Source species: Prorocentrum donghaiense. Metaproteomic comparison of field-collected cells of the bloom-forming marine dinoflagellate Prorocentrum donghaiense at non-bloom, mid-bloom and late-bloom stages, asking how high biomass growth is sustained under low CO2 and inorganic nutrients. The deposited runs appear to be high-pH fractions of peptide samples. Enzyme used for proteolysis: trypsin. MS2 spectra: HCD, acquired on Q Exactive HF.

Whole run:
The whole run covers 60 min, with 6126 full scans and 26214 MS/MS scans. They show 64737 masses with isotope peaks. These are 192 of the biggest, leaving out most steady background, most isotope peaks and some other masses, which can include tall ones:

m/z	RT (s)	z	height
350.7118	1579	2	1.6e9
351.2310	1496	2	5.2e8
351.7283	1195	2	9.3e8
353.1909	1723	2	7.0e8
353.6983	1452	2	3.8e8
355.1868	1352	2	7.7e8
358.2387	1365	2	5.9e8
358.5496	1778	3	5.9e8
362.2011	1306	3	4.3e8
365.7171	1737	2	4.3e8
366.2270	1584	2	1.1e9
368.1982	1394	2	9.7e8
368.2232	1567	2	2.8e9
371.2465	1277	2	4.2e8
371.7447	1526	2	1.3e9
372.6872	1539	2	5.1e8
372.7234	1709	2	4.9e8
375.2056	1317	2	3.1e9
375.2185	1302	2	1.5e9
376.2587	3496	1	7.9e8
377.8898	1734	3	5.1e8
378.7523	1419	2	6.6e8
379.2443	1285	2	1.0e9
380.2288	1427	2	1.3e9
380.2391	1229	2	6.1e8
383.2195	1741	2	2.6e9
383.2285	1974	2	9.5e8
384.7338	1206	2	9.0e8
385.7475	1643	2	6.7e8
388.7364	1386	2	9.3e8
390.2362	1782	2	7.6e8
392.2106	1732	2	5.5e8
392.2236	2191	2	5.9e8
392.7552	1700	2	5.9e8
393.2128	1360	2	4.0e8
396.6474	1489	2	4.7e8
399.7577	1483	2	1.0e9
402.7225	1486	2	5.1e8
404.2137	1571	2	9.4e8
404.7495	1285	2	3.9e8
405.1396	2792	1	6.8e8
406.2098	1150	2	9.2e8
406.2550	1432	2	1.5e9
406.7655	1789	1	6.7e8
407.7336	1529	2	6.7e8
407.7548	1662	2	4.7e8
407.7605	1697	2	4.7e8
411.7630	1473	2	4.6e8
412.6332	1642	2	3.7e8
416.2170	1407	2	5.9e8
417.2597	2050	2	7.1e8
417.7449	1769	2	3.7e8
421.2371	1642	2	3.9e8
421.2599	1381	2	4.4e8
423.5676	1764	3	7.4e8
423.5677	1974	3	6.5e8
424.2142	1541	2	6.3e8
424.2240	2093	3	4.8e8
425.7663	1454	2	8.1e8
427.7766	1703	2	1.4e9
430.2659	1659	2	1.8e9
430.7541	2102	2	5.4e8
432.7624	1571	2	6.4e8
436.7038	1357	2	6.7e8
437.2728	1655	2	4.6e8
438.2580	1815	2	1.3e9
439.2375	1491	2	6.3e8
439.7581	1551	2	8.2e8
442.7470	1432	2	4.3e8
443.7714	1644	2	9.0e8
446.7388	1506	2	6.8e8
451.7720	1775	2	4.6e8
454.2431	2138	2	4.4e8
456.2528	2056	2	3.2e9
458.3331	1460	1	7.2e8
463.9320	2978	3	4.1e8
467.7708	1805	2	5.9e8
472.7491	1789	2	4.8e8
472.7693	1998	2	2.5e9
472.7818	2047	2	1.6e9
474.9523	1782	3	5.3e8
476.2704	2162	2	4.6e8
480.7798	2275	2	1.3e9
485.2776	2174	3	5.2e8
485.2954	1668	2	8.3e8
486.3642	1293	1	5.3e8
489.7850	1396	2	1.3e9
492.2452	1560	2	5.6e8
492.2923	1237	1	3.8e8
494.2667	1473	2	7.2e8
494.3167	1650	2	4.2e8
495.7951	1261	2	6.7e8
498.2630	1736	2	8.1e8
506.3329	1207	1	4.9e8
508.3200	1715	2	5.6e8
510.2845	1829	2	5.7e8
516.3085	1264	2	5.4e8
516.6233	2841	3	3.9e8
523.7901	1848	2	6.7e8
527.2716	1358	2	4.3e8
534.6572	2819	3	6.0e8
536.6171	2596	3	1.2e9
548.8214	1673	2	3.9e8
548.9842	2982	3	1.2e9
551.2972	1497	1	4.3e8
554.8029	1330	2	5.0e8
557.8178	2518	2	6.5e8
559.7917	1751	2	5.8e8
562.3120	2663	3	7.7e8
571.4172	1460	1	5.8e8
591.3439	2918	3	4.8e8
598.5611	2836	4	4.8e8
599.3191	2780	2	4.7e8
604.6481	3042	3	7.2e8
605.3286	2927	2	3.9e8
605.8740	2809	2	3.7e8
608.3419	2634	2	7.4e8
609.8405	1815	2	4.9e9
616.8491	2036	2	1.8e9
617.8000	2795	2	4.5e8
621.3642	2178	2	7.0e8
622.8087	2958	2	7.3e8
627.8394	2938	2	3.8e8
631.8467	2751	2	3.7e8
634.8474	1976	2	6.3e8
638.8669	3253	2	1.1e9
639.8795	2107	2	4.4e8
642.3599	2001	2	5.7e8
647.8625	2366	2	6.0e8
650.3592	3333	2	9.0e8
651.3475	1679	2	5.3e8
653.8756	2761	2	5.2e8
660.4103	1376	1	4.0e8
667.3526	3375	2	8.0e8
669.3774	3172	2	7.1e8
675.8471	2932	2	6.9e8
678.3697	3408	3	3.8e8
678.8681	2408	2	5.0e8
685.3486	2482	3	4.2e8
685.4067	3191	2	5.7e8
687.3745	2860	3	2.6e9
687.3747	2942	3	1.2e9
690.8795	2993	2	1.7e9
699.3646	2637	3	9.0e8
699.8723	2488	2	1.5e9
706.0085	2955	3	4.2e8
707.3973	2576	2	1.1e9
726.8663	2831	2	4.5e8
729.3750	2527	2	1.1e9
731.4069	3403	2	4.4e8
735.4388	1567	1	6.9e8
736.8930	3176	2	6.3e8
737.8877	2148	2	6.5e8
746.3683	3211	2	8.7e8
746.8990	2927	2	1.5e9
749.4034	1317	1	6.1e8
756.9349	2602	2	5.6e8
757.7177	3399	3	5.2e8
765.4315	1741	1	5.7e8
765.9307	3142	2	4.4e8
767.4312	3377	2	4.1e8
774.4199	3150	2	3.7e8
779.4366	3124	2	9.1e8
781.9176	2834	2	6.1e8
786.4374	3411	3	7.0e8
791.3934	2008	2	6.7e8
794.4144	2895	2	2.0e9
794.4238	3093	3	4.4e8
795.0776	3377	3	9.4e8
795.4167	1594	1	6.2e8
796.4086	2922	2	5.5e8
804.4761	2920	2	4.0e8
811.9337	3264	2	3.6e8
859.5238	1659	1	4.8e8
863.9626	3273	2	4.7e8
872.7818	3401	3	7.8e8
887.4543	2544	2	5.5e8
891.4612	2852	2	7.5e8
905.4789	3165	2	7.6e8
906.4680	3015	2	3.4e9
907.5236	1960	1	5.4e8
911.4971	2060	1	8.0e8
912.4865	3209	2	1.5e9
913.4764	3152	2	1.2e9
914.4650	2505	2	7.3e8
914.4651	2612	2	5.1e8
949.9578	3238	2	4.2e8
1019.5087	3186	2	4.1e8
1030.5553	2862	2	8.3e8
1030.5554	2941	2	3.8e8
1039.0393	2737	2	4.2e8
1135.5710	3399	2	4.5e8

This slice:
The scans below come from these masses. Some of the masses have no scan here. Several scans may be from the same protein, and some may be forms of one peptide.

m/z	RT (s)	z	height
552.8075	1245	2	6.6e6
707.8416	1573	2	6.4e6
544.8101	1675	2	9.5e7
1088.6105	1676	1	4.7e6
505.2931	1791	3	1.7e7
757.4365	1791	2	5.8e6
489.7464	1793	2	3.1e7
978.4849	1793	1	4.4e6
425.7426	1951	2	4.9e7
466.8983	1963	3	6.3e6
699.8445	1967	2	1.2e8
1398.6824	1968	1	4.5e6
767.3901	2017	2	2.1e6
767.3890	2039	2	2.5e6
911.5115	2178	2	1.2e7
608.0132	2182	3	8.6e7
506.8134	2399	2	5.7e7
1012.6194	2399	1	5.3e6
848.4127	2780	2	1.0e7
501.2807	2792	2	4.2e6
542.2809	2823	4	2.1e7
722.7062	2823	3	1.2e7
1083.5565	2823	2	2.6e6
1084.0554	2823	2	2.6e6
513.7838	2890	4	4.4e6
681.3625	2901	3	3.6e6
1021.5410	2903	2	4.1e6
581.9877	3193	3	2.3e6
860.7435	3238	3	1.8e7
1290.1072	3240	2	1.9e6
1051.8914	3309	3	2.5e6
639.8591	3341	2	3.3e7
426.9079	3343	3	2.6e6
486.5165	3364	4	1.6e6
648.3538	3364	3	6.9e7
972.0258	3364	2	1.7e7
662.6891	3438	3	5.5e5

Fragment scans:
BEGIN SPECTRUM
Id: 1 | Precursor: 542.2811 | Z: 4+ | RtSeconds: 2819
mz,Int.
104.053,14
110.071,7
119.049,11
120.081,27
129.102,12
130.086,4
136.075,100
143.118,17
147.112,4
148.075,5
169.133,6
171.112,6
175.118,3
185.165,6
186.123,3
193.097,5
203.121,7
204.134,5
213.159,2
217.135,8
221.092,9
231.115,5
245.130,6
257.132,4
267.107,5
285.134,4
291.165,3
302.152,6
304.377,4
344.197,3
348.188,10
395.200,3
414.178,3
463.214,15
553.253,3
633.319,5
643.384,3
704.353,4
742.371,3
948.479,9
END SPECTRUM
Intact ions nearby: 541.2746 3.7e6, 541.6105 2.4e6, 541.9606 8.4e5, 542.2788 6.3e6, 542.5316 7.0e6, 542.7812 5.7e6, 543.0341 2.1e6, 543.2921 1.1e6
Explained peaks: 147.11 (y1 +K), 204.13 (y2 +G), 291.17 (y3 +S), 348.19 (y4 +G), 463.21 (y5 +N[Deamidated]), 633.32 (y7 +GI), 704.35 (y8 +A), 948.48 (y10 +PF), 221.09 (b2 +YG), 129.10 (y1-H2O), 130.09 (y1-NH3), 186.12 (y2-H2O), 193.10 (a2), 143.12 (internal GL-CO), 171.11 (internal GL), 185.17 (internal VL-CO), 203.12 (internal MV-CO), 213.16 (internal VL), 217.14 (internal LM-CO), 231.12 (internal MV), 245.13 (internal LM), 267.11 (internal HE), 285.13 (internal FH), 302.15 (internal GLM), 344.20 (internal LMV), 395.20 (internal HEK), 414.18 (internal FHE), 104.05 (immonium M), 110.07 (immonium H), 120.08 (immonium F), 136.08 (immonium Y)
Hits: {"YGLMVLFHEKPFAGIN[Deamidated]GSGK": "90%"}
Source protein: GS catalytic domain-containing protein (PCOR1329_LOCUS10156, A0ABN9QA86, Prorocentrum cordatum)

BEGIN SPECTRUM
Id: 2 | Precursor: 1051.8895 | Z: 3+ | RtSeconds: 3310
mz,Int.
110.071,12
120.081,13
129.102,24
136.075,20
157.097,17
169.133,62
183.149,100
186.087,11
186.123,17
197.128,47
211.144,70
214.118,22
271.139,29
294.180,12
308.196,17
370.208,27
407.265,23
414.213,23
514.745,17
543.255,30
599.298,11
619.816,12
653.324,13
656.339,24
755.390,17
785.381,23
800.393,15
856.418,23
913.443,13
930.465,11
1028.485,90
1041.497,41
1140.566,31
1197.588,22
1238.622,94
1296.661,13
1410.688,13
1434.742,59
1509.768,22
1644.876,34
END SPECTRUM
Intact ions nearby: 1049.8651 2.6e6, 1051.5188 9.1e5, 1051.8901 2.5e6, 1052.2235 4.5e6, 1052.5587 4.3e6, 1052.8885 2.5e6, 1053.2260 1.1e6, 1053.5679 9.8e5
Explained peaks: 653.32 (y6), 800.39 (y7 +F), 1028.49 (y9 +PM), 514.75 (y9²⁺), 1238.62 (y11 +PL), 619.82 (y11²⁺), 1434.74 (y13 +PV), 1644.88 (y15 +PI), 543.26 (b4), 656.34 (b5 +I), 785.38 (b6 +E), 856.42 (b7 +A), 913.44 (b8 +G), 1041.50 (b9 +Q), 1140.57 (b10 +V), 1197.59 (b11 +G), 599.30 (b11²⁺), 1296.66 (b12 +V), 1410.69 (b13 +N), 1509.77 (b14 +V), 755.39 (b14²⁺), 129.10 (y1-H2O), 157.10 (internal VG), 169.13 (internal VP-CO), 183.15 (internal PI-CO), 186.09 (internal GQ), 186.12 (internal VN-CO), 197.13 (internal VP), 211.14 (internal PI), 214.12 (internal VN), 271.14 (internal GVN), 294.18 (internal PVP), 308.20 (internal PIP), 370.21 (internal VGVN), 407.27 (internal VPIP), 110.07 (immonium H), 120.08 (immonium F), 136.08 (immonium Y)
Hits: {"YVHE[Methyl]IEAGQVGVNVPIPVPLPMFSFTGNK": "45%"}
Source protein: Aldehyde dehydrogenase domain-containing protein (PCOR1329_LOCUS70195, A0ABN9WWG6, Prorocentrum cordatum), if the peptide is right

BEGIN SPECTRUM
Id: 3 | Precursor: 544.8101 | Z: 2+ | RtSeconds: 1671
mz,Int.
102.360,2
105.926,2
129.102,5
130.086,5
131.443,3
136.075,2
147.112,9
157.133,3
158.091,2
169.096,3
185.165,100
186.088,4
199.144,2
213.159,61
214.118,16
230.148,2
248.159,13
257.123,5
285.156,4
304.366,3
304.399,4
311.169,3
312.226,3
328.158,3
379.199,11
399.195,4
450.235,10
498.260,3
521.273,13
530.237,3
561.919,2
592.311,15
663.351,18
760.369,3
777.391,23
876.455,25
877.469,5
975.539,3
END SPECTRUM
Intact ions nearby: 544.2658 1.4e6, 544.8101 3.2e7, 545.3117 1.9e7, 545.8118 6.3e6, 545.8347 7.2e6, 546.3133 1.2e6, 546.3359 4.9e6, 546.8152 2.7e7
Explained peaks: 147.11 (y1 +K), 248.16 (y2 +T), 379.20 (y3 +M), 450.24 (y4 +A), 521.27 (y5 +A), 592.31 (y6 +A), 663.35 (y7 +A), 777.39 (y8 +N), 876.46 (y9 +V), 213.16 (b2 +LV), 312.23 (b3 +V), 129.10 (y1-H2O), 130.09 (y1-NH3), 230.15 (y2-H2O), 760.37 (y8-NH3), 185.17 (a2), 158.09 (internal NA-CO), 186.09 (internal NA), 199.14 (internal VV), 214.12 (internal VN), 257.12 (internal NAA), 285.16 (internal VNA), 328.16 (internal NAAA)
Hits: {"LVVNAAAAMTK": "99%"}
Source protein: Protein disulfide-isomerase (PCOR1329_LOCUS60457, A0ABN9VTN5, Prorocentrum cordatum)

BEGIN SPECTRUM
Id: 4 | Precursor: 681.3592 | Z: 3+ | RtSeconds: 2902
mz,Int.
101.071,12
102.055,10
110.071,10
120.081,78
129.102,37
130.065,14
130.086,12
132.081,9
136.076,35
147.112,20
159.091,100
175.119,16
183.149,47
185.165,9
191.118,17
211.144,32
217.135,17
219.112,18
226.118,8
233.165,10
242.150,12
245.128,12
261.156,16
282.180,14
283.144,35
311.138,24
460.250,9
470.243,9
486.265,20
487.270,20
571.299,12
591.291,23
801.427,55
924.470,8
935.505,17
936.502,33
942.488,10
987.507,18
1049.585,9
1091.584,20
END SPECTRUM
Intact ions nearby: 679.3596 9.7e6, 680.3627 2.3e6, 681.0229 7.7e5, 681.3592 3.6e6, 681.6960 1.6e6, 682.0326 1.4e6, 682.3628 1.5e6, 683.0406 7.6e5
Explained peaks: 147.11 (y1 +K), 261.16 (y2 +N), 460.25 (y4 +QA), 591.29 (y5 +M), 801.43 (y7 +PI), 987.51 (y8 +W), 242.15 (b2 +LQ), 942.49 (b9), 129.10 (y1-H2O), 130.09 (y1-NH3), 924.47 (b9-H2O), 470.24 (internal PIMQ), 101.07 (immonium Q), 102.06 (immonium E), 159.09 (immonium W)
Hits: {"LQGTLTAQEIWPIMQANK": "90%"}
Source protein: Glycerol-3-phosphate dehydrogenase [NAD(+)] (PCOR1329_LOCUS69153, A0ABN9WT98, Prorocentrum cordatum)

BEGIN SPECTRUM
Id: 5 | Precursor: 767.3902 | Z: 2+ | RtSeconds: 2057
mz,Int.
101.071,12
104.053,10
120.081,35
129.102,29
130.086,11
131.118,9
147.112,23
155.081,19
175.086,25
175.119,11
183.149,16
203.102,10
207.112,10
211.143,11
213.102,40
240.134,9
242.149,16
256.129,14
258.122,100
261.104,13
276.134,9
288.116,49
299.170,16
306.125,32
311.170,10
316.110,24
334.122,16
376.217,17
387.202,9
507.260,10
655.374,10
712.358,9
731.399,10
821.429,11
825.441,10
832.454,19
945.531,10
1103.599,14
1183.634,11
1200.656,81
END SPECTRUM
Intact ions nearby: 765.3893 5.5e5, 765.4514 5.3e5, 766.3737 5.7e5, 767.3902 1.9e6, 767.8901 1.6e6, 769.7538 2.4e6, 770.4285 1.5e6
Explained peaks: 147.11 (y1 +K), 376.22 (y3 +TQ), 731.40 (y6 +NQI), 832.45 (y7 +T), 945.53 (y8 +L), 1103.60 (y10 +GT), 1200.66 (y11 +P), 334.12 (b2 +WM[Oxidation]), 129.10 (y1-H2O), 130.09 (y1-NH3), 1183.63 (y11-NH3), 316.11 (b2-H2O), 306.13 (a2), 256.13 (internal PGT), 101.07 (immonium Q), 104.05 (immonium M)
Hits: {"WM[Oxidation]PGTLTNQITQK": "98%"}
Source protein: 40S ribosomal protein SA (PCOR1329_LOCUS17109, A0ABN9R2S4, Prorocentrum cordatum)

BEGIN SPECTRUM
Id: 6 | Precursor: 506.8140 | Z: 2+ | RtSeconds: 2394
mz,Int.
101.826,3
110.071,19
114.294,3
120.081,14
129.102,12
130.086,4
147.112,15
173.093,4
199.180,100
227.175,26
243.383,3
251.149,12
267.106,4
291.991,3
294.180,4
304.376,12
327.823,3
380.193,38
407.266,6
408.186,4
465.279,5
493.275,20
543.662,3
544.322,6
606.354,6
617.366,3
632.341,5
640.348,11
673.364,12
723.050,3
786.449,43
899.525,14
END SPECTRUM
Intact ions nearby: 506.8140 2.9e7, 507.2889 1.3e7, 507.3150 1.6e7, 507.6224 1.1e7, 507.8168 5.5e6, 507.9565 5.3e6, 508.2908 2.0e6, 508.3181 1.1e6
Explained peaks: 147.11 (y1 +K), 294.18 (y2 +F), 407.27 (y3 +L), 544.32 (y4 +H), 673.36 (y5 +E), 786.45 (y6 +L), 899.53 (y7 +I), 227.18 (b2 +II), 606.35 (b5 +LEH), 129.10 (y1-H2O), 130.09 (y1-NH3), 199.18 (a2), 251.15 (internal HL), 267.11 (internal EH), 380.19 (internal LEH), 493.28 (internal ILEH), 110.07 (immonium H), 120.08 (immonium F)
Hits: {"IILEHLFK": "99%"}
Source protein: Plectin/eS10 N-terminal domain-containing protein (PCOR1329_LOCUS82892, A0ABN9YB62, Prorocentrum cordatum)

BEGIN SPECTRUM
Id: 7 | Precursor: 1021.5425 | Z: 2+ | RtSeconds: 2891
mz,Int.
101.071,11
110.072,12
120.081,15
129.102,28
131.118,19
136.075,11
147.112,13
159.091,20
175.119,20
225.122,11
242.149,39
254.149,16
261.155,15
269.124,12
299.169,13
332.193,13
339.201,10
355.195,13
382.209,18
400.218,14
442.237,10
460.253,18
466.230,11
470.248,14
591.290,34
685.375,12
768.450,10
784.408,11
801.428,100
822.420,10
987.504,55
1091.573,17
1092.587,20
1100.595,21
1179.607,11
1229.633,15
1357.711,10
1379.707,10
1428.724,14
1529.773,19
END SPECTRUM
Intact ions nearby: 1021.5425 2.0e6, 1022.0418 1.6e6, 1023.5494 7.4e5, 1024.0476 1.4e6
Same neutral mass as scan 4, at another charge and at about the same time. Shared peaks include that scan's b2, y1, y2, y4, y5, y7 and y8.
Explained peaks: 147.11 (y1 +K), 261.16 (y2 +N), 332.19 (y3 +A), 460.25 (y4 +Q), 591.29 (y5 +M), 801.43 (y7 +PI), 987.50 (y8 +W), 1100.60 (y9 +I), 1229.63 (y10 +E), 1428.72 (y12 +AQ), 1529.77 (y13 +T), 242.15 (b2 +LQ), 299.17 (b3 +G), 400.22 (b4 +T), 129.10 (y1-H2O), 442.24 (y4-H2O), 784.41 (y7-NH3), 225.12 (b2-NH3), 382.21 (b4-H2O), 101.07 (immonium Q), 159.09 (immonium W)
Hits: {"LQGTLTAQEIWPIMQANK": "99%"}
Source protein: Glycerol-3-phosphate dehydrogenase [NAD(+)] (PCOR1329_LOCUS69153, A0ABN9WT98, Prorocentrum cordatum)

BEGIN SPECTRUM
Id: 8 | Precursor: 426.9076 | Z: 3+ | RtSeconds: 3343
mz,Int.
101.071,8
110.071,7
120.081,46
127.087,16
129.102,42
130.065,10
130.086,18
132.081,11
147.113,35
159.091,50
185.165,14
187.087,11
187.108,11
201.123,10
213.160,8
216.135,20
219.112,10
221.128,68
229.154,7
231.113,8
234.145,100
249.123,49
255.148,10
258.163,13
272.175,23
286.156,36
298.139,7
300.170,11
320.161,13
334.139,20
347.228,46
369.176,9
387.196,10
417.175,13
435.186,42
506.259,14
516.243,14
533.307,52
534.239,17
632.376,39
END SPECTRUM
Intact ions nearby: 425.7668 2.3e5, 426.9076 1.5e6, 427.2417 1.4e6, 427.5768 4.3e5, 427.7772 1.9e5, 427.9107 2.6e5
Explained peaks: 147.11 (y1 +K), 234.15 (y2 +S), 347.23 (y3 +L), 533.31 (y4 +W), 632.38 (y5 +V), 249.12 (b2 +TF), 320.16 (b3 +A), 435.19 (b4 +D), 129.10 (y1-H2O), 130.09 (y1-NH3), 216.14 (y2-H2O), 231.11 (b2-H2O), 417.18 (b4-H2O), 516.24 (b5-H2O), 221.13 (a2), 185.17 (internal VI-CO), 201.12 (internal LS), 213.16 (internal VI), 219.11 (internal FA), 272.18 (internal WL-CO), 286.16 (internal VW), 300.17 (internal WL), 334.14 (internal FAD), 120.08 (immonium F), 159.09 (immonium W)
Hits: {"TFADVIVWLSK": "99%"}
Source protein: Eukaryotic translation initiation factor 3 subunit L (PCOR1329_LOCUS17706, A0ABN9R8X0, Prorocentrum cordatum)

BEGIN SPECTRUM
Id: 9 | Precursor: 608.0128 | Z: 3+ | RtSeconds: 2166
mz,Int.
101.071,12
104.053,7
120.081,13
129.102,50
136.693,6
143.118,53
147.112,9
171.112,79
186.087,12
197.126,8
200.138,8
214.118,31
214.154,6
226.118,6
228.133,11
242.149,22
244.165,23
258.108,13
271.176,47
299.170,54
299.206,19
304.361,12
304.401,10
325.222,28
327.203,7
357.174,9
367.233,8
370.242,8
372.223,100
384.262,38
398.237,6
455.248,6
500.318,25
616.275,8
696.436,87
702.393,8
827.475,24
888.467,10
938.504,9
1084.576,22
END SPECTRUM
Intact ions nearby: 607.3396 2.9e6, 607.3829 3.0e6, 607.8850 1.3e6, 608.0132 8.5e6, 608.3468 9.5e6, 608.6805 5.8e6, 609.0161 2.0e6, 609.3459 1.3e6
Explained peaks: 147.11 (y1 +K), 372.22 (y4 +PGA), 500.32 (y5 +K), 696.44 (y7 +PV), 827.48 (y8 +M), 1084.58 (y10 +EQ), 171.11 (b2 +LG), 242.15 (b3 +A), 299.17 (b4 +G), 129.10 (y1-H2O), 200.14 (y2-H2O), 938.50 (y9-NH3), 143.12 (a2), 214.15 (a3), 271.18 (a4), 186.09 (internal GAG), 197.13 (internal PV), 214.12 (internal VGG), 226.12 (internal PGA), 228.13 (internal GGI), 258.11 (internal EQ), 325.22 (internal PVK), 327.20 (internal GIVG), 357.17 (internal GGIE), 101.07 (immonium Q), 104.05 (immonium M)
Hits: {"LGAGIVGGIEQMPVKPGAK": "99%"}
Source protein: rRNA 2'-O-methyltransferase fibrillarin (PCOR1329_LOCUS57020, A0ABN9VE76, Prorocentrum cordatum)

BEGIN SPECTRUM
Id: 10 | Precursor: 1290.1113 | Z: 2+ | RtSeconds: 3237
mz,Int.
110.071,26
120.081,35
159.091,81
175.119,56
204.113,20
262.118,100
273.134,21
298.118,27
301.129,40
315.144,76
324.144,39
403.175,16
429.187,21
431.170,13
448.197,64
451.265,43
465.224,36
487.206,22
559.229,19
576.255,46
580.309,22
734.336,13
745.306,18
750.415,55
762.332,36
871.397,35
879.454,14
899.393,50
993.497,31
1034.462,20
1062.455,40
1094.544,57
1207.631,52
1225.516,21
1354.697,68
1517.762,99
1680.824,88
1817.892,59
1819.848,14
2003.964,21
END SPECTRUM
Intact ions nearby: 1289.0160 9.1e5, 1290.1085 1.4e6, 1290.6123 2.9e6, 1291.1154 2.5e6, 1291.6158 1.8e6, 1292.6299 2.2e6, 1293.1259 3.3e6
Explained peaks: 175.12 (y1 +R), 451.27 (y3 +YL), 580.31 (y4 +E), 750.42 (y6 +GI), 879.45 (y7 +E), 993.50 (y8 +N), 1094.54 (y9 +T), 1207.63 (y10 +L), 1354.70 (y11 +F), 1517.76 (y12 +Y), 1680.82 (y13 +Y), 1817.89 (y14 +H), 2003.96 (y15 +W), 262.12 (b2 +FN), 448.20 (b3 +W), 576.26 (b4 +Q), 762.33 (b5 +W), 899.39 (b6 +H), 1062.46 (b7 +Y), 1225.52 (b8 +Y), 431.17 (b3-NH3), 559.23 (b4-NH3), 745.31 (b5-NH3), 734.34 (b10-H2O²⁺), 871.40 (a6), 1034.46 (a7), 273.13 (internal NW-CO), 301.13 (internal NW), 315.14 (internal WQ), 324.14 (internal WH), 429.19 (internal NWQ), 487.21 (internal WHY), 110.07 (immonium H), 120.08 (immonium F), 159.09 (immonium W)
Hits: {"FNWQWHYYFLTNEGIEYLR": "99%"}
Source protein: Plectin/eS10 N-terminal domain-containing protein (PCOR1329_LOCUS82892, A0ABN9YB62, Prorocentrum cordatum)

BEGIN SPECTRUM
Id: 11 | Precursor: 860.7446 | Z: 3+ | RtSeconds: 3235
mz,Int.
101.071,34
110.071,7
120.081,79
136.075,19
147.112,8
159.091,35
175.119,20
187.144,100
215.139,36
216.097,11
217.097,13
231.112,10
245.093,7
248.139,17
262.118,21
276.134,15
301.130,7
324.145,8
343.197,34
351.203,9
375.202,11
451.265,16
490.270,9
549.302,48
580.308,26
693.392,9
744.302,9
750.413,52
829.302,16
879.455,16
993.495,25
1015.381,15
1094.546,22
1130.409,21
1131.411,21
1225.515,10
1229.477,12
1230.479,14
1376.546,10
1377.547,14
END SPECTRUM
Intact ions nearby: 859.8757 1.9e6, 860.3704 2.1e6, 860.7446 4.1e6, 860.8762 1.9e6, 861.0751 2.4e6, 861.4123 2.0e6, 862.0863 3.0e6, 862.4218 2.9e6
Explained peaks: 175.12 (y1 +R), 451.27 (y3 +YL), 580.31 (y4 +E), 693.39 (y5 +I), 750.41 (y6 +G), 879.46 (y7 +E), 993.50 (y8 +N), 1094.55 (y9 +T), 262.12 (b2 +FN), 1225.52 (b8), 245.09 (b2-NH3), 187.14 (internal LT-CO), 215.14 (internal LT), 216.10 (internal TN), 301.13 (internal NW), 324.15 (internal WH), 101.07 (immonium Q), 110.07 (immonium H), 120.08 (immonium F), 136.08 (immonium Y), 159.09 (immonium W)
Hits: {"FNWQWHYYFLTNEGIEYLR isolated at M+1": "99%"}
Source protein: Plectin/eS10 N-terminal domain-containing protein (PCOR1329_LOCUS82892, A0ABN9YB62, Prorocentrum cordatum)

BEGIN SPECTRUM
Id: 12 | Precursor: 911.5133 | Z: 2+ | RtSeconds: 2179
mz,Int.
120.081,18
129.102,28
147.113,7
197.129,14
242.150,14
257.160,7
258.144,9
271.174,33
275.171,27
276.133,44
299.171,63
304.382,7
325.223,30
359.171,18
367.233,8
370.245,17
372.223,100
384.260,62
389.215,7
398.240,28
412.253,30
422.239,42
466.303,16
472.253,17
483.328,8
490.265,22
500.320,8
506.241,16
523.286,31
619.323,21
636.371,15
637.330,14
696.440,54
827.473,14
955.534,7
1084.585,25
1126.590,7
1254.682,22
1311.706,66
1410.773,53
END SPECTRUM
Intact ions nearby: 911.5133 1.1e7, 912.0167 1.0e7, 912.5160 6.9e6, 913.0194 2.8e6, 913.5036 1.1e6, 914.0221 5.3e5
Same neutral mass as scan 9, at another charge and at about the same time. Shared peaks include that scan's b3, b4, y1, y4, y5, y7, y8 and y10.
Explained peaks: 147.11 (y1 +K), 275.17 (y3 +GA), 372.22 (y4 +P), 500.32 (y5 +K), 696.44 (y7 +PV), 827.47 (y8 +M), 955.53 (y9 +Q), 1084.59 (y10 +E), 1254.68 (y12 +GI), 1311.71 (y13 +G), 1410.77 (y14 +V), 242.15 (b3 +LGA), 299.17 (b4 +G), 412.25 (b5 +I), 1126.59 (b12), 129.10 (y1-H2O), 257.16 (y3-H2O), 258.14 (y3-NH3), 271.17 (a4), 384.26 (a5), 197.13 (internal PV), 325.22 (internal PVK)
Hits: {"LGAGIVGGIEQMPVKPGAK": "99%"}
Source protein: rRNA 2'-O-methyltransferase fibrillarin (PCOR1329_LOCUS57020, A0ABN9VE76, Prorocentrum cordatum)

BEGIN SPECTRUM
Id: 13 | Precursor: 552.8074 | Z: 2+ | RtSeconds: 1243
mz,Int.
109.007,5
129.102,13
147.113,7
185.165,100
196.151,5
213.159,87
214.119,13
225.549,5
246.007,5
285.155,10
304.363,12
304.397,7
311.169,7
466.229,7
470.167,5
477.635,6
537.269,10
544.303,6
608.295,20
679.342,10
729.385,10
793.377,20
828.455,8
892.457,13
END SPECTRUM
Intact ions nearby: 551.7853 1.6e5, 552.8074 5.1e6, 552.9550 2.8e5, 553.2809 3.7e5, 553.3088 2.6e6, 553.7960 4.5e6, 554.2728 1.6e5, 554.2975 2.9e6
Relative to scan 3, the neutral mass is about 15.99 Da heavier. The peaks in common include that scan's b2 and y1. Moved by the same mass: that scan's y4 to 466.23, y5 to 537.27, y7 to 679.34, y8 to 793.38, y9 to 892.46.
Explained peaks: 147.11 (y1 +K), 466.23 (y4 +AM[Oxidation]T), 537.27 (y5 +A), 679.34 (y7 +AA), 793.38 (y8 +N), 892.46 (y9 +V), 213.16 (b2 +LV), 129.10 (y1-H2O), 729.39 (y8-CH4SO), 828.46 (y9-CH4SO), 185.17 (a2), 214.12 (internal VN), 285.16 (internal VNA)
Hits: {"LVVNAAAAM[Oxidation]TK": "99%"}
Source protein: Protein disulfide-isomerase (PCOR1329_LOCUS60457, A0ABN9VTN5, Prorocentrum cordatum)

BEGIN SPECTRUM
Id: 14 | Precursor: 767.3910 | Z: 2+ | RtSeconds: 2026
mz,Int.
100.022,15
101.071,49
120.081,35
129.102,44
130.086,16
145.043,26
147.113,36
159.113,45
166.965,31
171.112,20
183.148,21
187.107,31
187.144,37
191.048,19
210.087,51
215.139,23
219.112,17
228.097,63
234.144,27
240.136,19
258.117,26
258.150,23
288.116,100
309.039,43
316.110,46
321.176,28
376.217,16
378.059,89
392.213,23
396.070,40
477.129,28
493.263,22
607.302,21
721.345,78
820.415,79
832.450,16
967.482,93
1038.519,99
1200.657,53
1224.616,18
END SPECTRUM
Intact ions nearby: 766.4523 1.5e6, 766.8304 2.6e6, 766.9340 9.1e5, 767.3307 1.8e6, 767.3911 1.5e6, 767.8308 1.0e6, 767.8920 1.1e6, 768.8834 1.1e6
The same precursor as scan 5. Recurring here: that scan's y1, y3, y7 and y11.
Explained peaks: 147.11 (y1 +K), 376.22 (y3 +TQ), 832.45 (y7), 1200.66 (y11), 129.10 (y1-H2O), 130.09 (y1-NH3), 258.15 (y2-NH3), 316.11 (b2-H2O), 101.07 (immonium Q)
Hits: {"WM[Oxidation]PGTLTNQITQK": "90%"}
Source protein: 40S ribosomal protein SA (PCOR1329_LOCUS17109, A0ABN9R2S4, Prorocentrum cordatum)

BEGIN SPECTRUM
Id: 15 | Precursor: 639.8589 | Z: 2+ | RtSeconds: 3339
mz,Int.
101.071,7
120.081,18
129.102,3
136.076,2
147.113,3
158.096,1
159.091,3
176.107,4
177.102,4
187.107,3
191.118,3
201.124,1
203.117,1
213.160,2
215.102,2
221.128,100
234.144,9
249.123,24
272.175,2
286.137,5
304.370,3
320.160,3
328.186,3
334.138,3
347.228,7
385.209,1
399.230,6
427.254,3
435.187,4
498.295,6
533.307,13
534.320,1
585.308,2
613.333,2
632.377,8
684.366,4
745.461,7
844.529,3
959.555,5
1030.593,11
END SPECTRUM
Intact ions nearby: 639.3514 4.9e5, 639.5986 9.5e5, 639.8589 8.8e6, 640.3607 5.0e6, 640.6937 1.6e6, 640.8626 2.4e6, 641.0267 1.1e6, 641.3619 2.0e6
Same neutral mass as scan 8, at another charge and at about the same time. The peaks in common include scan 8's b2, b3, b4, y1, y2, y3, y4 and y5.
Explained peaks: 147.11 (y1 +K), 234.14 (y2 +S), 347.23 (y3 +L), 533.31 (y4 +W), 632.38 (y5 +V), 745.46 (y6 +I), 844.53 (y7 +V), 959.56 (y8 +D), 1030.59 (y9 +A), 249.12 (b2 +TF), 320.16 (b3 +A), 435.19 (b4 +D), 129.10 (y1-H2O), 221.13 (a2), 187.11 (internal DV-CO), 201.12 (internal LS), 213.16 (internal VI), 215.10 (internal DV), 328.19 (internal DVI), 334.14 (internal FAD), 427.25 (internal DVIV), 120.08 (immonium F), 159.09 (immonium W)
Hits: {"TFADVIVWLSK": "99%"}
Source protein: Eukaryotic translation initiation factor 3 subunit L (PCOR1329_LOCUS17706, A0ABN9R8X0, Prorocentrum cordatum)

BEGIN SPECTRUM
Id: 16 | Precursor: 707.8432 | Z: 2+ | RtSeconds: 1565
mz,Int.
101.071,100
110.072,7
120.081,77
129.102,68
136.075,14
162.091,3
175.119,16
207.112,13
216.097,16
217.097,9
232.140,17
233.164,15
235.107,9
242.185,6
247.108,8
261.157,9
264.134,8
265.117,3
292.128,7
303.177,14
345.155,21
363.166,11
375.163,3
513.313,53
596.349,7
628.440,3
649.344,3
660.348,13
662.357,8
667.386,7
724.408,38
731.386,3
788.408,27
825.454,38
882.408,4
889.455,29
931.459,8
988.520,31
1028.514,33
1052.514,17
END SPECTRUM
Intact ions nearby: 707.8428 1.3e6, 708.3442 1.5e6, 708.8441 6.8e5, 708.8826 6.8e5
Explained peaks: 175.12 (y1 +R), 232.14 (y2 +G), 303.18 (y3 +A), 513.31 (y5 +PL), 660.35 (y6 +M[Oxidation]), 731.39 (y7 +A), 788.41 (y8 +G), 889.46 (y9 +T), 1052.51 (y10 +Y), 235.11 (b2 +FS), 363.17 (b3 +Q), 596.35 (y6-CH4SO), 667.39 (y7-CH4SO), 724.41 (y8-CH4SO), 825.45 (y9-CH4SO), 988.52 (y10-CH4SO), 217.10 (b2-H2O), 345.16 (b3-H2O), 207.11 (a2), 216.10 (internal SQ), 247.11 (internal YT-H2O), 264.13 (internal QY-CO), 265.12 (internal YT), 292.13 (internal QY), 101.07 (immonium Q), 120.08 (immonium F), 136.08 (immonium Y)
Hits: {"FSQYTGAM[Oxidation]PLAGR": "99%"}
Source protein: 40S ribosomal protein SA (PCOR1329_LOCUS17109, A0ABN9R2S4, Prorocentrum cordatum)

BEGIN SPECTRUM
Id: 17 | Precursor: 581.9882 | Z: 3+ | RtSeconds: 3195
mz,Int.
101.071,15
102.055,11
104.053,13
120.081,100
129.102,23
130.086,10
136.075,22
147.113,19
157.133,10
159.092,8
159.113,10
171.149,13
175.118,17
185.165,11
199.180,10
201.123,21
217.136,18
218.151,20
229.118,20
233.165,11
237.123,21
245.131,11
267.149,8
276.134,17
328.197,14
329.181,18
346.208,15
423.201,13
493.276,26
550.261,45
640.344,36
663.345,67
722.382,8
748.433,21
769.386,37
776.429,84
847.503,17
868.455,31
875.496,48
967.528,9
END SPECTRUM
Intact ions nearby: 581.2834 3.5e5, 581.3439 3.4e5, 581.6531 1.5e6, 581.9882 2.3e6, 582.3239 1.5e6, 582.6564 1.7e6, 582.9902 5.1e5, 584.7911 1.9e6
Explained peaks: 147.11 (y1 +K), 218.15 (y2 +A), 346.21 (y3 +Q), 493.28 (y4 +F), 640.34 (y5 +F), 769.39 (y6 +E), 868.46 (y7 +V), 967.53 (y8 +V), 550.26 (b4), 663.35 (b5 +I), 776.43 (b6 +L), 875.50 (b7 +V), 129.10 (y1-H2O), 130.09 (y1-NH3), 201.12 (y2-NH3), 328.20 (y3-H2O), 329.18 (y3-NH3), 748.43 (a6), 847.50 (a7), 229.12 (internal VE), 276.13 (internal FQ), 423.20 (internal FFQ), 101.07 (immonium Q), 102.06 (immonium E), 120.08 (immonium F), 136.08 (immonium Y)
Hits: {"TRYEILVVEFFQAK isolated at M+1": "99%"}
Source protein: ER membrane protein complex subunit 1 (PCOR1329_LOCUS22229, A0ABN9RN55, Prorocentrum cordatum)

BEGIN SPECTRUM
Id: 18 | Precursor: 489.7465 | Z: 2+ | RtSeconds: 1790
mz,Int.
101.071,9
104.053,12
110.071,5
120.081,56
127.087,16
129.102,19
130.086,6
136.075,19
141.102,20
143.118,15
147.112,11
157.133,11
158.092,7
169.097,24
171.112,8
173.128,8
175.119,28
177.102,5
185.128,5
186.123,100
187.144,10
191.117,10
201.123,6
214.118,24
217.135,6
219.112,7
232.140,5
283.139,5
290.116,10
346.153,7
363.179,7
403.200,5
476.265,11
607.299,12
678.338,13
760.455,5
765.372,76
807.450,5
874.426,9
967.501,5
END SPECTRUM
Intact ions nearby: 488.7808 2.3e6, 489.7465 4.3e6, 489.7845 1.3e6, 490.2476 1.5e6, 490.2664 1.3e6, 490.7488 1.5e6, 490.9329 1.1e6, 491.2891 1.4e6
Explained peaks: 175.12 (y1 +R), 232.14 (y2 +G), 363.18 (y3 +M), 476.27 (y4 +I), 607.30 (y5 +M), 678.34 (y6 +A), 765.37 (y7 +S), 214.12 (b2 +NV), 158.09 (y1-NH3), 346.15 (y3-NH3), 283.14 (b3-H2O), 186.12 (a2), 290.12 (internal SAM), 403.20 (internal SAMI), 104.05 (immonium M)
Hits: {"NVSAMIMGR": "99%"}
Source protein: Uncharacterized protein (PCOR1329_LOCUS22635, A0ABN9RPX0, Prorocentrum cordatum)

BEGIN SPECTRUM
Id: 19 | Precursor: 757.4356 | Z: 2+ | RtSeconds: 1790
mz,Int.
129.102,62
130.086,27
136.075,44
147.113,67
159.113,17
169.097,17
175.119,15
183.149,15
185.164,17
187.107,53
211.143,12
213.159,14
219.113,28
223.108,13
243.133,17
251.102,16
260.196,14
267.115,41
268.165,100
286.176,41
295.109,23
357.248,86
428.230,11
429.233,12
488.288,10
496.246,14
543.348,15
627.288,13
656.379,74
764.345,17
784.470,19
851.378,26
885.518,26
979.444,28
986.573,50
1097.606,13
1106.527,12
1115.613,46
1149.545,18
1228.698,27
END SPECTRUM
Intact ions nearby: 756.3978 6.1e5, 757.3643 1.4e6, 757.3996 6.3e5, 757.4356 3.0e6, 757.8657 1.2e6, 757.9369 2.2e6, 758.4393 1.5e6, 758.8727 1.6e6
Explained peaks: 147.11 (y1 +K), 260.20 (y2 +L), 357.25 (y3 +P), 488.29 (y4 +M), 656.38 (y6 +PA), 784.47 (y7 +K), 885.52 (y8 +T), 986.57 (y9 +T), 1115.61 (y10 +E), 1228.70 (y11 +L), 187.11 (b2 +VS), 286.18 (b3 +V), 129.10 (y1-H2O), 130.09 (y1-NH3), 1097.61 (y10-H2O), 169.10 (b2-H2O), 268.17 (b3-H2O), 159.11 (a2), 183.15 (internal PL-CO), 185.16 (internal VL-CO), 211.14 (internal PL), 213.16 (internal VL), 243.13 (internal LE), 428.23 (internal KPAM), 429.23 (internal SVLE)
Hits: {"VSVLETTKPAMPLK": "99%"}
Source protein: DHHA2 domain-containing protein (PCOR1329_LOCUS62080, A0ABN9VZ21, Prorocentrum cordatum)

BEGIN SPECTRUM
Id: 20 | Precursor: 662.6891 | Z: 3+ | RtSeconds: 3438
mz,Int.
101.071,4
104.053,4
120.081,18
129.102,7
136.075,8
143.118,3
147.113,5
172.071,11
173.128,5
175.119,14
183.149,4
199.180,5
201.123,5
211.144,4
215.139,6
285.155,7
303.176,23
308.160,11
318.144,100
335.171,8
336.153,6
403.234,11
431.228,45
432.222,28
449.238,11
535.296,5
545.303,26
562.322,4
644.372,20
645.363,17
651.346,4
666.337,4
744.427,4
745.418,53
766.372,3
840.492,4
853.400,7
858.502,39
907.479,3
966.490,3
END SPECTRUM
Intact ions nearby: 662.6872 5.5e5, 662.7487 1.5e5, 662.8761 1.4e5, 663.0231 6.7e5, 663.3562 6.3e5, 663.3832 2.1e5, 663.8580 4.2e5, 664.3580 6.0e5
Explained peaks: 175.12 (y1 +R), 651.35 (y5), 766.37 (y6 +D), 853.40 (y7 +S), 966.49 (y8 +L), 535.30 (b5), 666.34 (b6 +M), 907.48 (b9 +LAG), 104.05 (immonium M), 120.08 (immonium F)
Hits: {"[Carbamyl]-HIAGLMLAGLLSDSLEFR": "40%"}
Source protein: DHHA2 domain-containing protein (PCOR1329_LOCUS62080, A0ABN9VZ21, Prorocentrum cordatum), if the peptide is right

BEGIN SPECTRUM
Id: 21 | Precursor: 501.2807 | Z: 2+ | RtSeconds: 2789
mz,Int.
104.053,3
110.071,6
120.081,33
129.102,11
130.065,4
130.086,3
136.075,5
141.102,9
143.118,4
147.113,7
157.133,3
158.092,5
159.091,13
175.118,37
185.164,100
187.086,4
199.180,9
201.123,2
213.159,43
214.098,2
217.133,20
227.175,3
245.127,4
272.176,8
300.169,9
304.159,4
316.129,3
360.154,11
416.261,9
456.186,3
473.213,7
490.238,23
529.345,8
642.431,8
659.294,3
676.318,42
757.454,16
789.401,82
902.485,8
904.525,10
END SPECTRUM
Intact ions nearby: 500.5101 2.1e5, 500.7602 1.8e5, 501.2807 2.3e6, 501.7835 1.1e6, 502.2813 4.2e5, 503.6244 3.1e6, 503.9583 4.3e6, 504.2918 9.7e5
Explained peaks: 175.12 (y1 +R), 304.16 (y2 +E), 490.24 (y3 +W), 676.32 (y4 +W), 789.40 (y5 +L), 902.49 (y6 +I), 213.16 (b2 +VI), 158.09 (y1-NH3), 473.21 (y3-NH3), 659.29 (y4-NH3), 185.16 (a2), 199.18 (internal IL-CO), 227.18 (internal IL), 272.18 (internal LW-CO), 300.17 (internal LW), 316.13 (internal WE), 159.09 (immonium W)
Hits: {"VILWWER": "98%"}
Source protein: RING-type E3 ubiquitin transferase (PCOR1329_LOCUS2907, A0ABN9PH22, Prorocentrum cordatum)

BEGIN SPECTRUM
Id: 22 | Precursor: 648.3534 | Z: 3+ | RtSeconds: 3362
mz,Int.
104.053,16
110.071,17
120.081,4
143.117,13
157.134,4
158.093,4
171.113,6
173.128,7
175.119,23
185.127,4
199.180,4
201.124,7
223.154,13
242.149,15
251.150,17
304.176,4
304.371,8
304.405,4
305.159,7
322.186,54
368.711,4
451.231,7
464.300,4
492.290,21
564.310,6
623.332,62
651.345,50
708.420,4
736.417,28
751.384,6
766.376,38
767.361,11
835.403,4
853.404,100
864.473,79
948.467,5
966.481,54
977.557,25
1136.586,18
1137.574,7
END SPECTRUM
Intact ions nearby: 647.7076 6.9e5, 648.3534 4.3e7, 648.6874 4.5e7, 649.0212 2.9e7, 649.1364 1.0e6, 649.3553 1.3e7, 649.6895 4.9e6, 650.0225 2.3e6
Explained peaks: 175.12 (y1 +R), 451.23 (y3 +EF), 564.31 (y4 +L), 651.35 (y5 +S), 766.38 (y6 +D), 853.40 (y7 +S), 966.48 (y8 +L), 1136.59 (y10 +GL), 251.15 (b2 +HI), 322.19 (b3 +A), 492.29 (b5 +GL), 623.33 (b6 +M), 736.42 (b7 +L), 368.71 (b7²⁺), 864.47 (b9 +AG), 977.56 (b10 +L), 158.09 (y1-NH3), 305.16 (y2-NH3), 948.47 (y8-H2O), 304.18 (b3-H2O), 223.15 (a2), 464.30 (a5), 708.42 (a7), 143.12 (internal GL-CO), 157.13 (internal IA-CO), 171.11 (internal GL), 173.13 (internal LS-CO), 185.13 (internal IA), 201.12 (internal LS), 242.15 (internal IAG), 104.05 (immonium M), 110.07 (immonium H), 120.08 (immonium F)
Hits: {"HIAGLMLAGLLSDSLEFR": "99%"}
Source protein: DHHA2 domain-containing protein (PCOR1329_LOCUS62080, A0ABN9VZ21, Prorocentrum cordatum)

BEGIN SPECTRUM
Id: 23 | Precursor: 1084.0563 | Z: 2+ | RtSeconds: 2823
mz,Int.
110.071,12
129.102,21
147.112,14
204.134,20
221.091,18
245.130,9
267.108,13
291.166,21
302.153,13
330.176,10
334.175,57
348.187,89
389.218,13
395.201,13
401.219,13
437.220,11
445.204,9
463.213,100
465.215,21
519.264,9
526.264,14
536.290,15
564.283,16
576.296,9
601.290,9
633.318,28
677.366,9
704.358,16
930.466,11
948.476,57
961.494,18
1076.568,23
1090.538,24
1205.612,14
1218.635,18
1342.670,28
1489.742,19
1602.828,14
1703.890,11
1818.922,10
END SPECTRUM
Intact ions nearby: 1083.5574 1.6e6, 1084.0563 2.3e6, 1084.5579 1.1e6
Explained peaks: 147.11 (y1 +K), 204.13 (y2 +G), 291.17 (y3 +S), 348.19 (y4 +G), 463.21 (y5 +N[Deamidated]), 576.30 (y6 +I), 633.32 (y7 +G), 704.36 (y8 +A), 948.48 (y10 +PF), 1076.57 (y11 +K), 1205.61 (y12 +E), 1342.67 (y13 +H), 1489.74 (y14 +F), 1602.83 (y15 +L), 221.09 (b2 +YG), 334.18 (b3 +L), 465.22 (b4 +M), 564.28 (b5 +V), 677.37 (b6 +L), 961.49 (b8 +FH), 1090.54 (b9 +E), 1218.64 (b10 +K), 1703.89 (b15), 1818.92 (b16 +N[Deamidated]), 129.10 (y1-H2O), 330.18 (y4-H2O), 445.20 (y5-H2O), 930.47 (y10-H2O), 437.22 (a4), 536.29 (a5), 245.13 (internal LM), 267.11 (internal HE), 302.15 (internal GLM), 389.22 (internal FAGI), 395.20 (internal HEK), 401.22 (internal GLMV), 110.07 (immonium H)
Hits: {"YGLMVLFHEKPFAGIN[Deamidated]GSGK isolated at M+1": "90%"}
Source protein: GS catalytic domain-containing protein (PCOR1329_LOCUS10156, A0ABN9QA86, Prorocentrum cordatum)

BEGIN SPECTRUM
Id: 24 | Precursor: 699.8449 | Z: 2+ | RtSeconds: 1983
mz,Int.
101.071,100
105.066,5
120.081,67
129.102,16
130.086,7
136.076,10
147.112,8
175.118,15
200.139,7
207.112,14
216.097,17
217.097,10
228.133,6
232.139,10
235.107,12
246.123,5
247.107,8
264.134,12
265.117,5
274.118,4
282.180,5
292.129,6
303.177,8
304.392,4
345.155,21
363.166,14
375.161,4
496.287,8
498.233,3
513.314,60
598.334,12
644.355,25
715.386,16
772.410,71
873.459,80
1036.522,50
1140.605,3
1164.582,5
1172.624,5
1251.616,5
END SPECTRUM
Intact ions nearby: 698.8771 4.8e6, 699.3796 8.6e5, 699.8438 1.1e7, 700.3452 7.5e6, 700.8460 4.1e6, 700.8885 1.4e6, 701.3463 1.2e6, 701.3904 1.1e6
Relative to scan 16, this peptide measures about 16.00 Da lighter. Recurring here: that scan's b2, b3, y1, y2, y3 and y5. Shifted by that mass: that scan's y6 to 644.36, y7 to 715.39, y8 to 772.41, y9 to 873.46, y10 to 1036.52.
Explained peaks: 175.12 (y1 +R), 232.14 (y2 +G), 303.18 (y3 +A), 513.31 (y5 +PL), 644.36 (y6 +M), 715.39 (y7 +A), 772.41 (y8 +G), 873.46 (y9 +T), 1036.52 (y10 +Y), 1164.58 (y11 +Q), 1251.62 (y12 +S), 235.11 (b2 +FS), 363.17 (b3 +Q), 496.29 (y5-NH3), 217.10 (b2-H2O), 345.16 (b3-H2O), 207.11 (a2), 216.10 (internal SQ), 247.11 (internal YT-H2O), 264.13 (internal QY-CO), 265.12 (internal YT), 282.18 (internal PLA), 292.13 (internal QY), 101.07 (immonium Q), 120.08 (immonium F), 136.08 (immonium Y)
Hits: {"FSQYTGAMPLAGR": "99%"}
Source protein: 40S ribosomal protein SA (PCOR1329_LOCUS17109, A0ABN9R2S4, Prorocentrum cordatum)

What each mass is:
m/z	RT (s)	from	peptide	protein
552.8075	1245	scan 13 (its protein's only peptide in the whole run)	LVVNAAAAM[Oxidation]TK	Protein disulfide-isomerase (A0ABN9VTN5) (rests on one peptide)
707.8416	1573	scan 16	FSQYTGAM[Oxidation]PLAGR	40S ribosomal protein SA (A0ABN9R2S4)
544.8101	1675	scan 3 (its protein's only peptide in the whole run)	LVVNAAAAMTK	Protein disulfide-isomerase (A0ABN9VTN5) (rests on one peptide)
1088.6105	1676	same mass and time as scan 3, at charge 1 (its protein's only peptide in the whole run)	LVVNAAAAMTK	Protein disulfide-isomerase (A0ABN9VTN5) (rests on one peptide)
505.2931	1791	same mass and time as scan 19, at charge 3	VSVLETTKPAMPLK	DHHA2 domain-containing protein (A0ABN9VZ21)
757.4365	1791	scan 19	VSVLETTKPAMPLK	DHHA2 domain-containing protein (A0ABN9VZ21)
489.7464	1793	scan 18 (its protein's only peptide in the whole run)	NVSAMIMGR	Uncharacterized protein (A0ABN9RPX0) (rests on one peptide)
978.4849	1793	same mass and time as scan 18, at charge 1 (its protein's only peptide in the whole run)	NVSAMIMGR	Uncharacterized protein (A0ABN9RPX0) (rests on one peptide)
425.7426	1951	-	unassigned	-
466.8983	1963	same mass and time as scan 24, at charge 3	FSQYTGAMPLAGR	40S ribosomal protein SA (A0ABN9R2S4)
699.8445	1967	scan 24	FSQYTGAMPLAGR	40S ribosomal protein SA (A0ABN9R2S4)
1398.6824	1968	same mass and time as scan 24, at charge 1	FSQYTGAMPLAGR	40S ribosomal protein SA (A0ABN9R2S4)
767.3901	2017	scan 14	WM[Oxidation]PGTLTNQITQK	40S ribosomal protein SA (A0ABN9R2S4)
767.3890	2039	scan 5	WM[Oxidation]PGTLTNQITQK	40S ribosomal protein SA (A0ABN9R2S4)
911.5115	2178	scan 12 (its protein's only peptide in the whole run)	LGAGIVGGIEQMPVKPGAK	rRNA 2'-O-methyltransferase fibrillarin (A0ABN9VE76) (rests on one peptide)
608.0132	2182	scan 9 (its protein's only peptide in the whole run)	LGAGIVGGIEQMPVKPGAK	rRNA 2'-O-methyltransferase fibrillarin (A0ABN9VE76) (rests on one peptide)
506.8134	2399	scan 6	IILEHLFK	Plectin/eS10 N-terminal domain-containing protein (A0ABN9YB62)
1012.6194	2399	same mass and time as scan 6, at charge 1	IILEHLFK	Plectin/eS10 N-terminal domain-containing protein (A0ABN9YB62)
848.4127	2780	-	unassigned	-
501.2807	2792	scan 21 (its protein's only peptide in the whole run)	VILWWER	RING-type E3 ubiquitin transferase (A0ABN9PH22) (rests on one peptide)
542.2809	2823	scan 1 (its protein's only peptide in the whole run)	YGLMVLFHEKPFAGIN[Deamidated]GSGK	GS catalytic domain-containing protein (A0ABN9QA86) (rests on one peptide)
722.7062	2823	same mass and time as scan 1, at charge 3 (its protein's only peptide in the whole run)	YGLMVLFHEKPFAGIN[Deamidated]GSGK	GS catalytic domain-containing protein (A0ABN9QA86) (rests on one peptide)
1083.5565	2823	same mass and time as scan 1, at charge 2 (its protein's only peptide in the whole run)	YGLMVLFHEKPFAGIN[Deamidated]GSGK	GS catalytic domain-containing protein (A0ABN9QA86) (rests on one peptide)
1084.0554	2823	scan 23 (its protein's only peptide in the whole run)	YGLMVLFHEKPFAGIN[Deamidated]GSGK isolated at M+1	GS catalytic domain-containing protein (A0ABN9QA86) (rests on one peptide)
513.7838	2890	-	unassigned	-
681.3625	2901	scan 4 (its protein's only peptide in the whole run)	LQGTLTAQEIWPIMQANK	Glycerol-3-phosphate dehydrogenase [NAD(+)] (A0ABN9WT98) (rests on one peptide)
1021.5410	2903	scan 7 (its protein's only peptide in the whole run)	LQGTLTAQEIWPIMQANK	Glycerol-3-phosphate dehydrogenase [NAD(+)] (A0ABN9WT98) (rests on one peptide)
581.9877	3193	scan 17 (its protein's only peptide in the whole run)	TRYEILVVEFFQAK isolated at M+1	ER membrane protein complex subunit 1 (A0ABN9RN55) (rests on one peptide)
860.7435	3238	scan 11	FNWQWHYYFLTNEGIEYLR isolated at M+1	Plectin/eS10 N-terminal domain-containing protein (A0ABN9YB62)
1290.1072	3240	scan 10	FNWQWHYYFLTNEGIEYLR	Plectin/eS10 N-terminal domain-containing protein (A0ABN9YB62)
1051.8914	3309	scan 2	YVHE[Methyl]IEAGQVGVNVPIPVPLPMFSFTGNK (only a guess)	Aldehyde dehydrogenase domain-containing protein (A0ABN9WWG6), if the peptide is right
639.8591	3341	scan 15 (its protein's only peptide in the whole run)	TFADVIVWLSK	Eukaryotic translation initiation factor 3 subunit L (A0ABN9R8X0) (rests on one peptide)
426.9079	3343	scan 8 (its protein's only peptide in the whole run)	TFADVIVWLSK	Eukaryotic translation initiation factor 3 subunit L (A0ABN9R8X0) (rests on one peptide)
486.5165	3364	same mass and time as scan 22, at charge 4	HIAGLMLAGLLSDSLEFR	DHHA2 domain-containing protein (A0ABN9VZ21)
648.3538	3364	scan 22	HIAGLMLAGLLSDSLEFR	DHHA2 domain-containing protein (A0ABN9VZ21)
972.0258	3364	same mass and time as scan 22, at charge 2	HIAGLMLAGLLSDSLEFR	DHHA2 domain-containing protein (A0ABN9VZ21)
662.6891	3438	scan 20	[Carbamyl]-HIAGLMLAGLLSDSLEFR (only a guess)	DHHA2 domain-containing protein (A0ABN9VZ21), if the peptide is right

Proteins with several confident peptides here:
- Scans 5, 14, 16 and 24: 2 peptides of 40S ribosomal protein SA (PCOR1329_LOCUS17109, A0ABN9R2S4, Prorocentrum cordatum). These scans cover residues 583-608 of its 766 residues.
- Scans 6, 10 and 11: 2 peptides of Plectin/eS10 N-terminal domain-containing protein (PCOR1329_LOCUS82892, A0ABN9YB62, Prorocentrum cordatum). These scans cover residues 11-18 and 61-79 of its 275 residues.
- Scans 19 and 22: 2 peptides of DHHA2 domain-containing protein (PCOR1329_LOCUS62080, A0ABN9VZ21, Prorocentrum cordatum). These scans cover residues 110-127 and 189-202 of its 288 residues. Scan 20 may belong here too.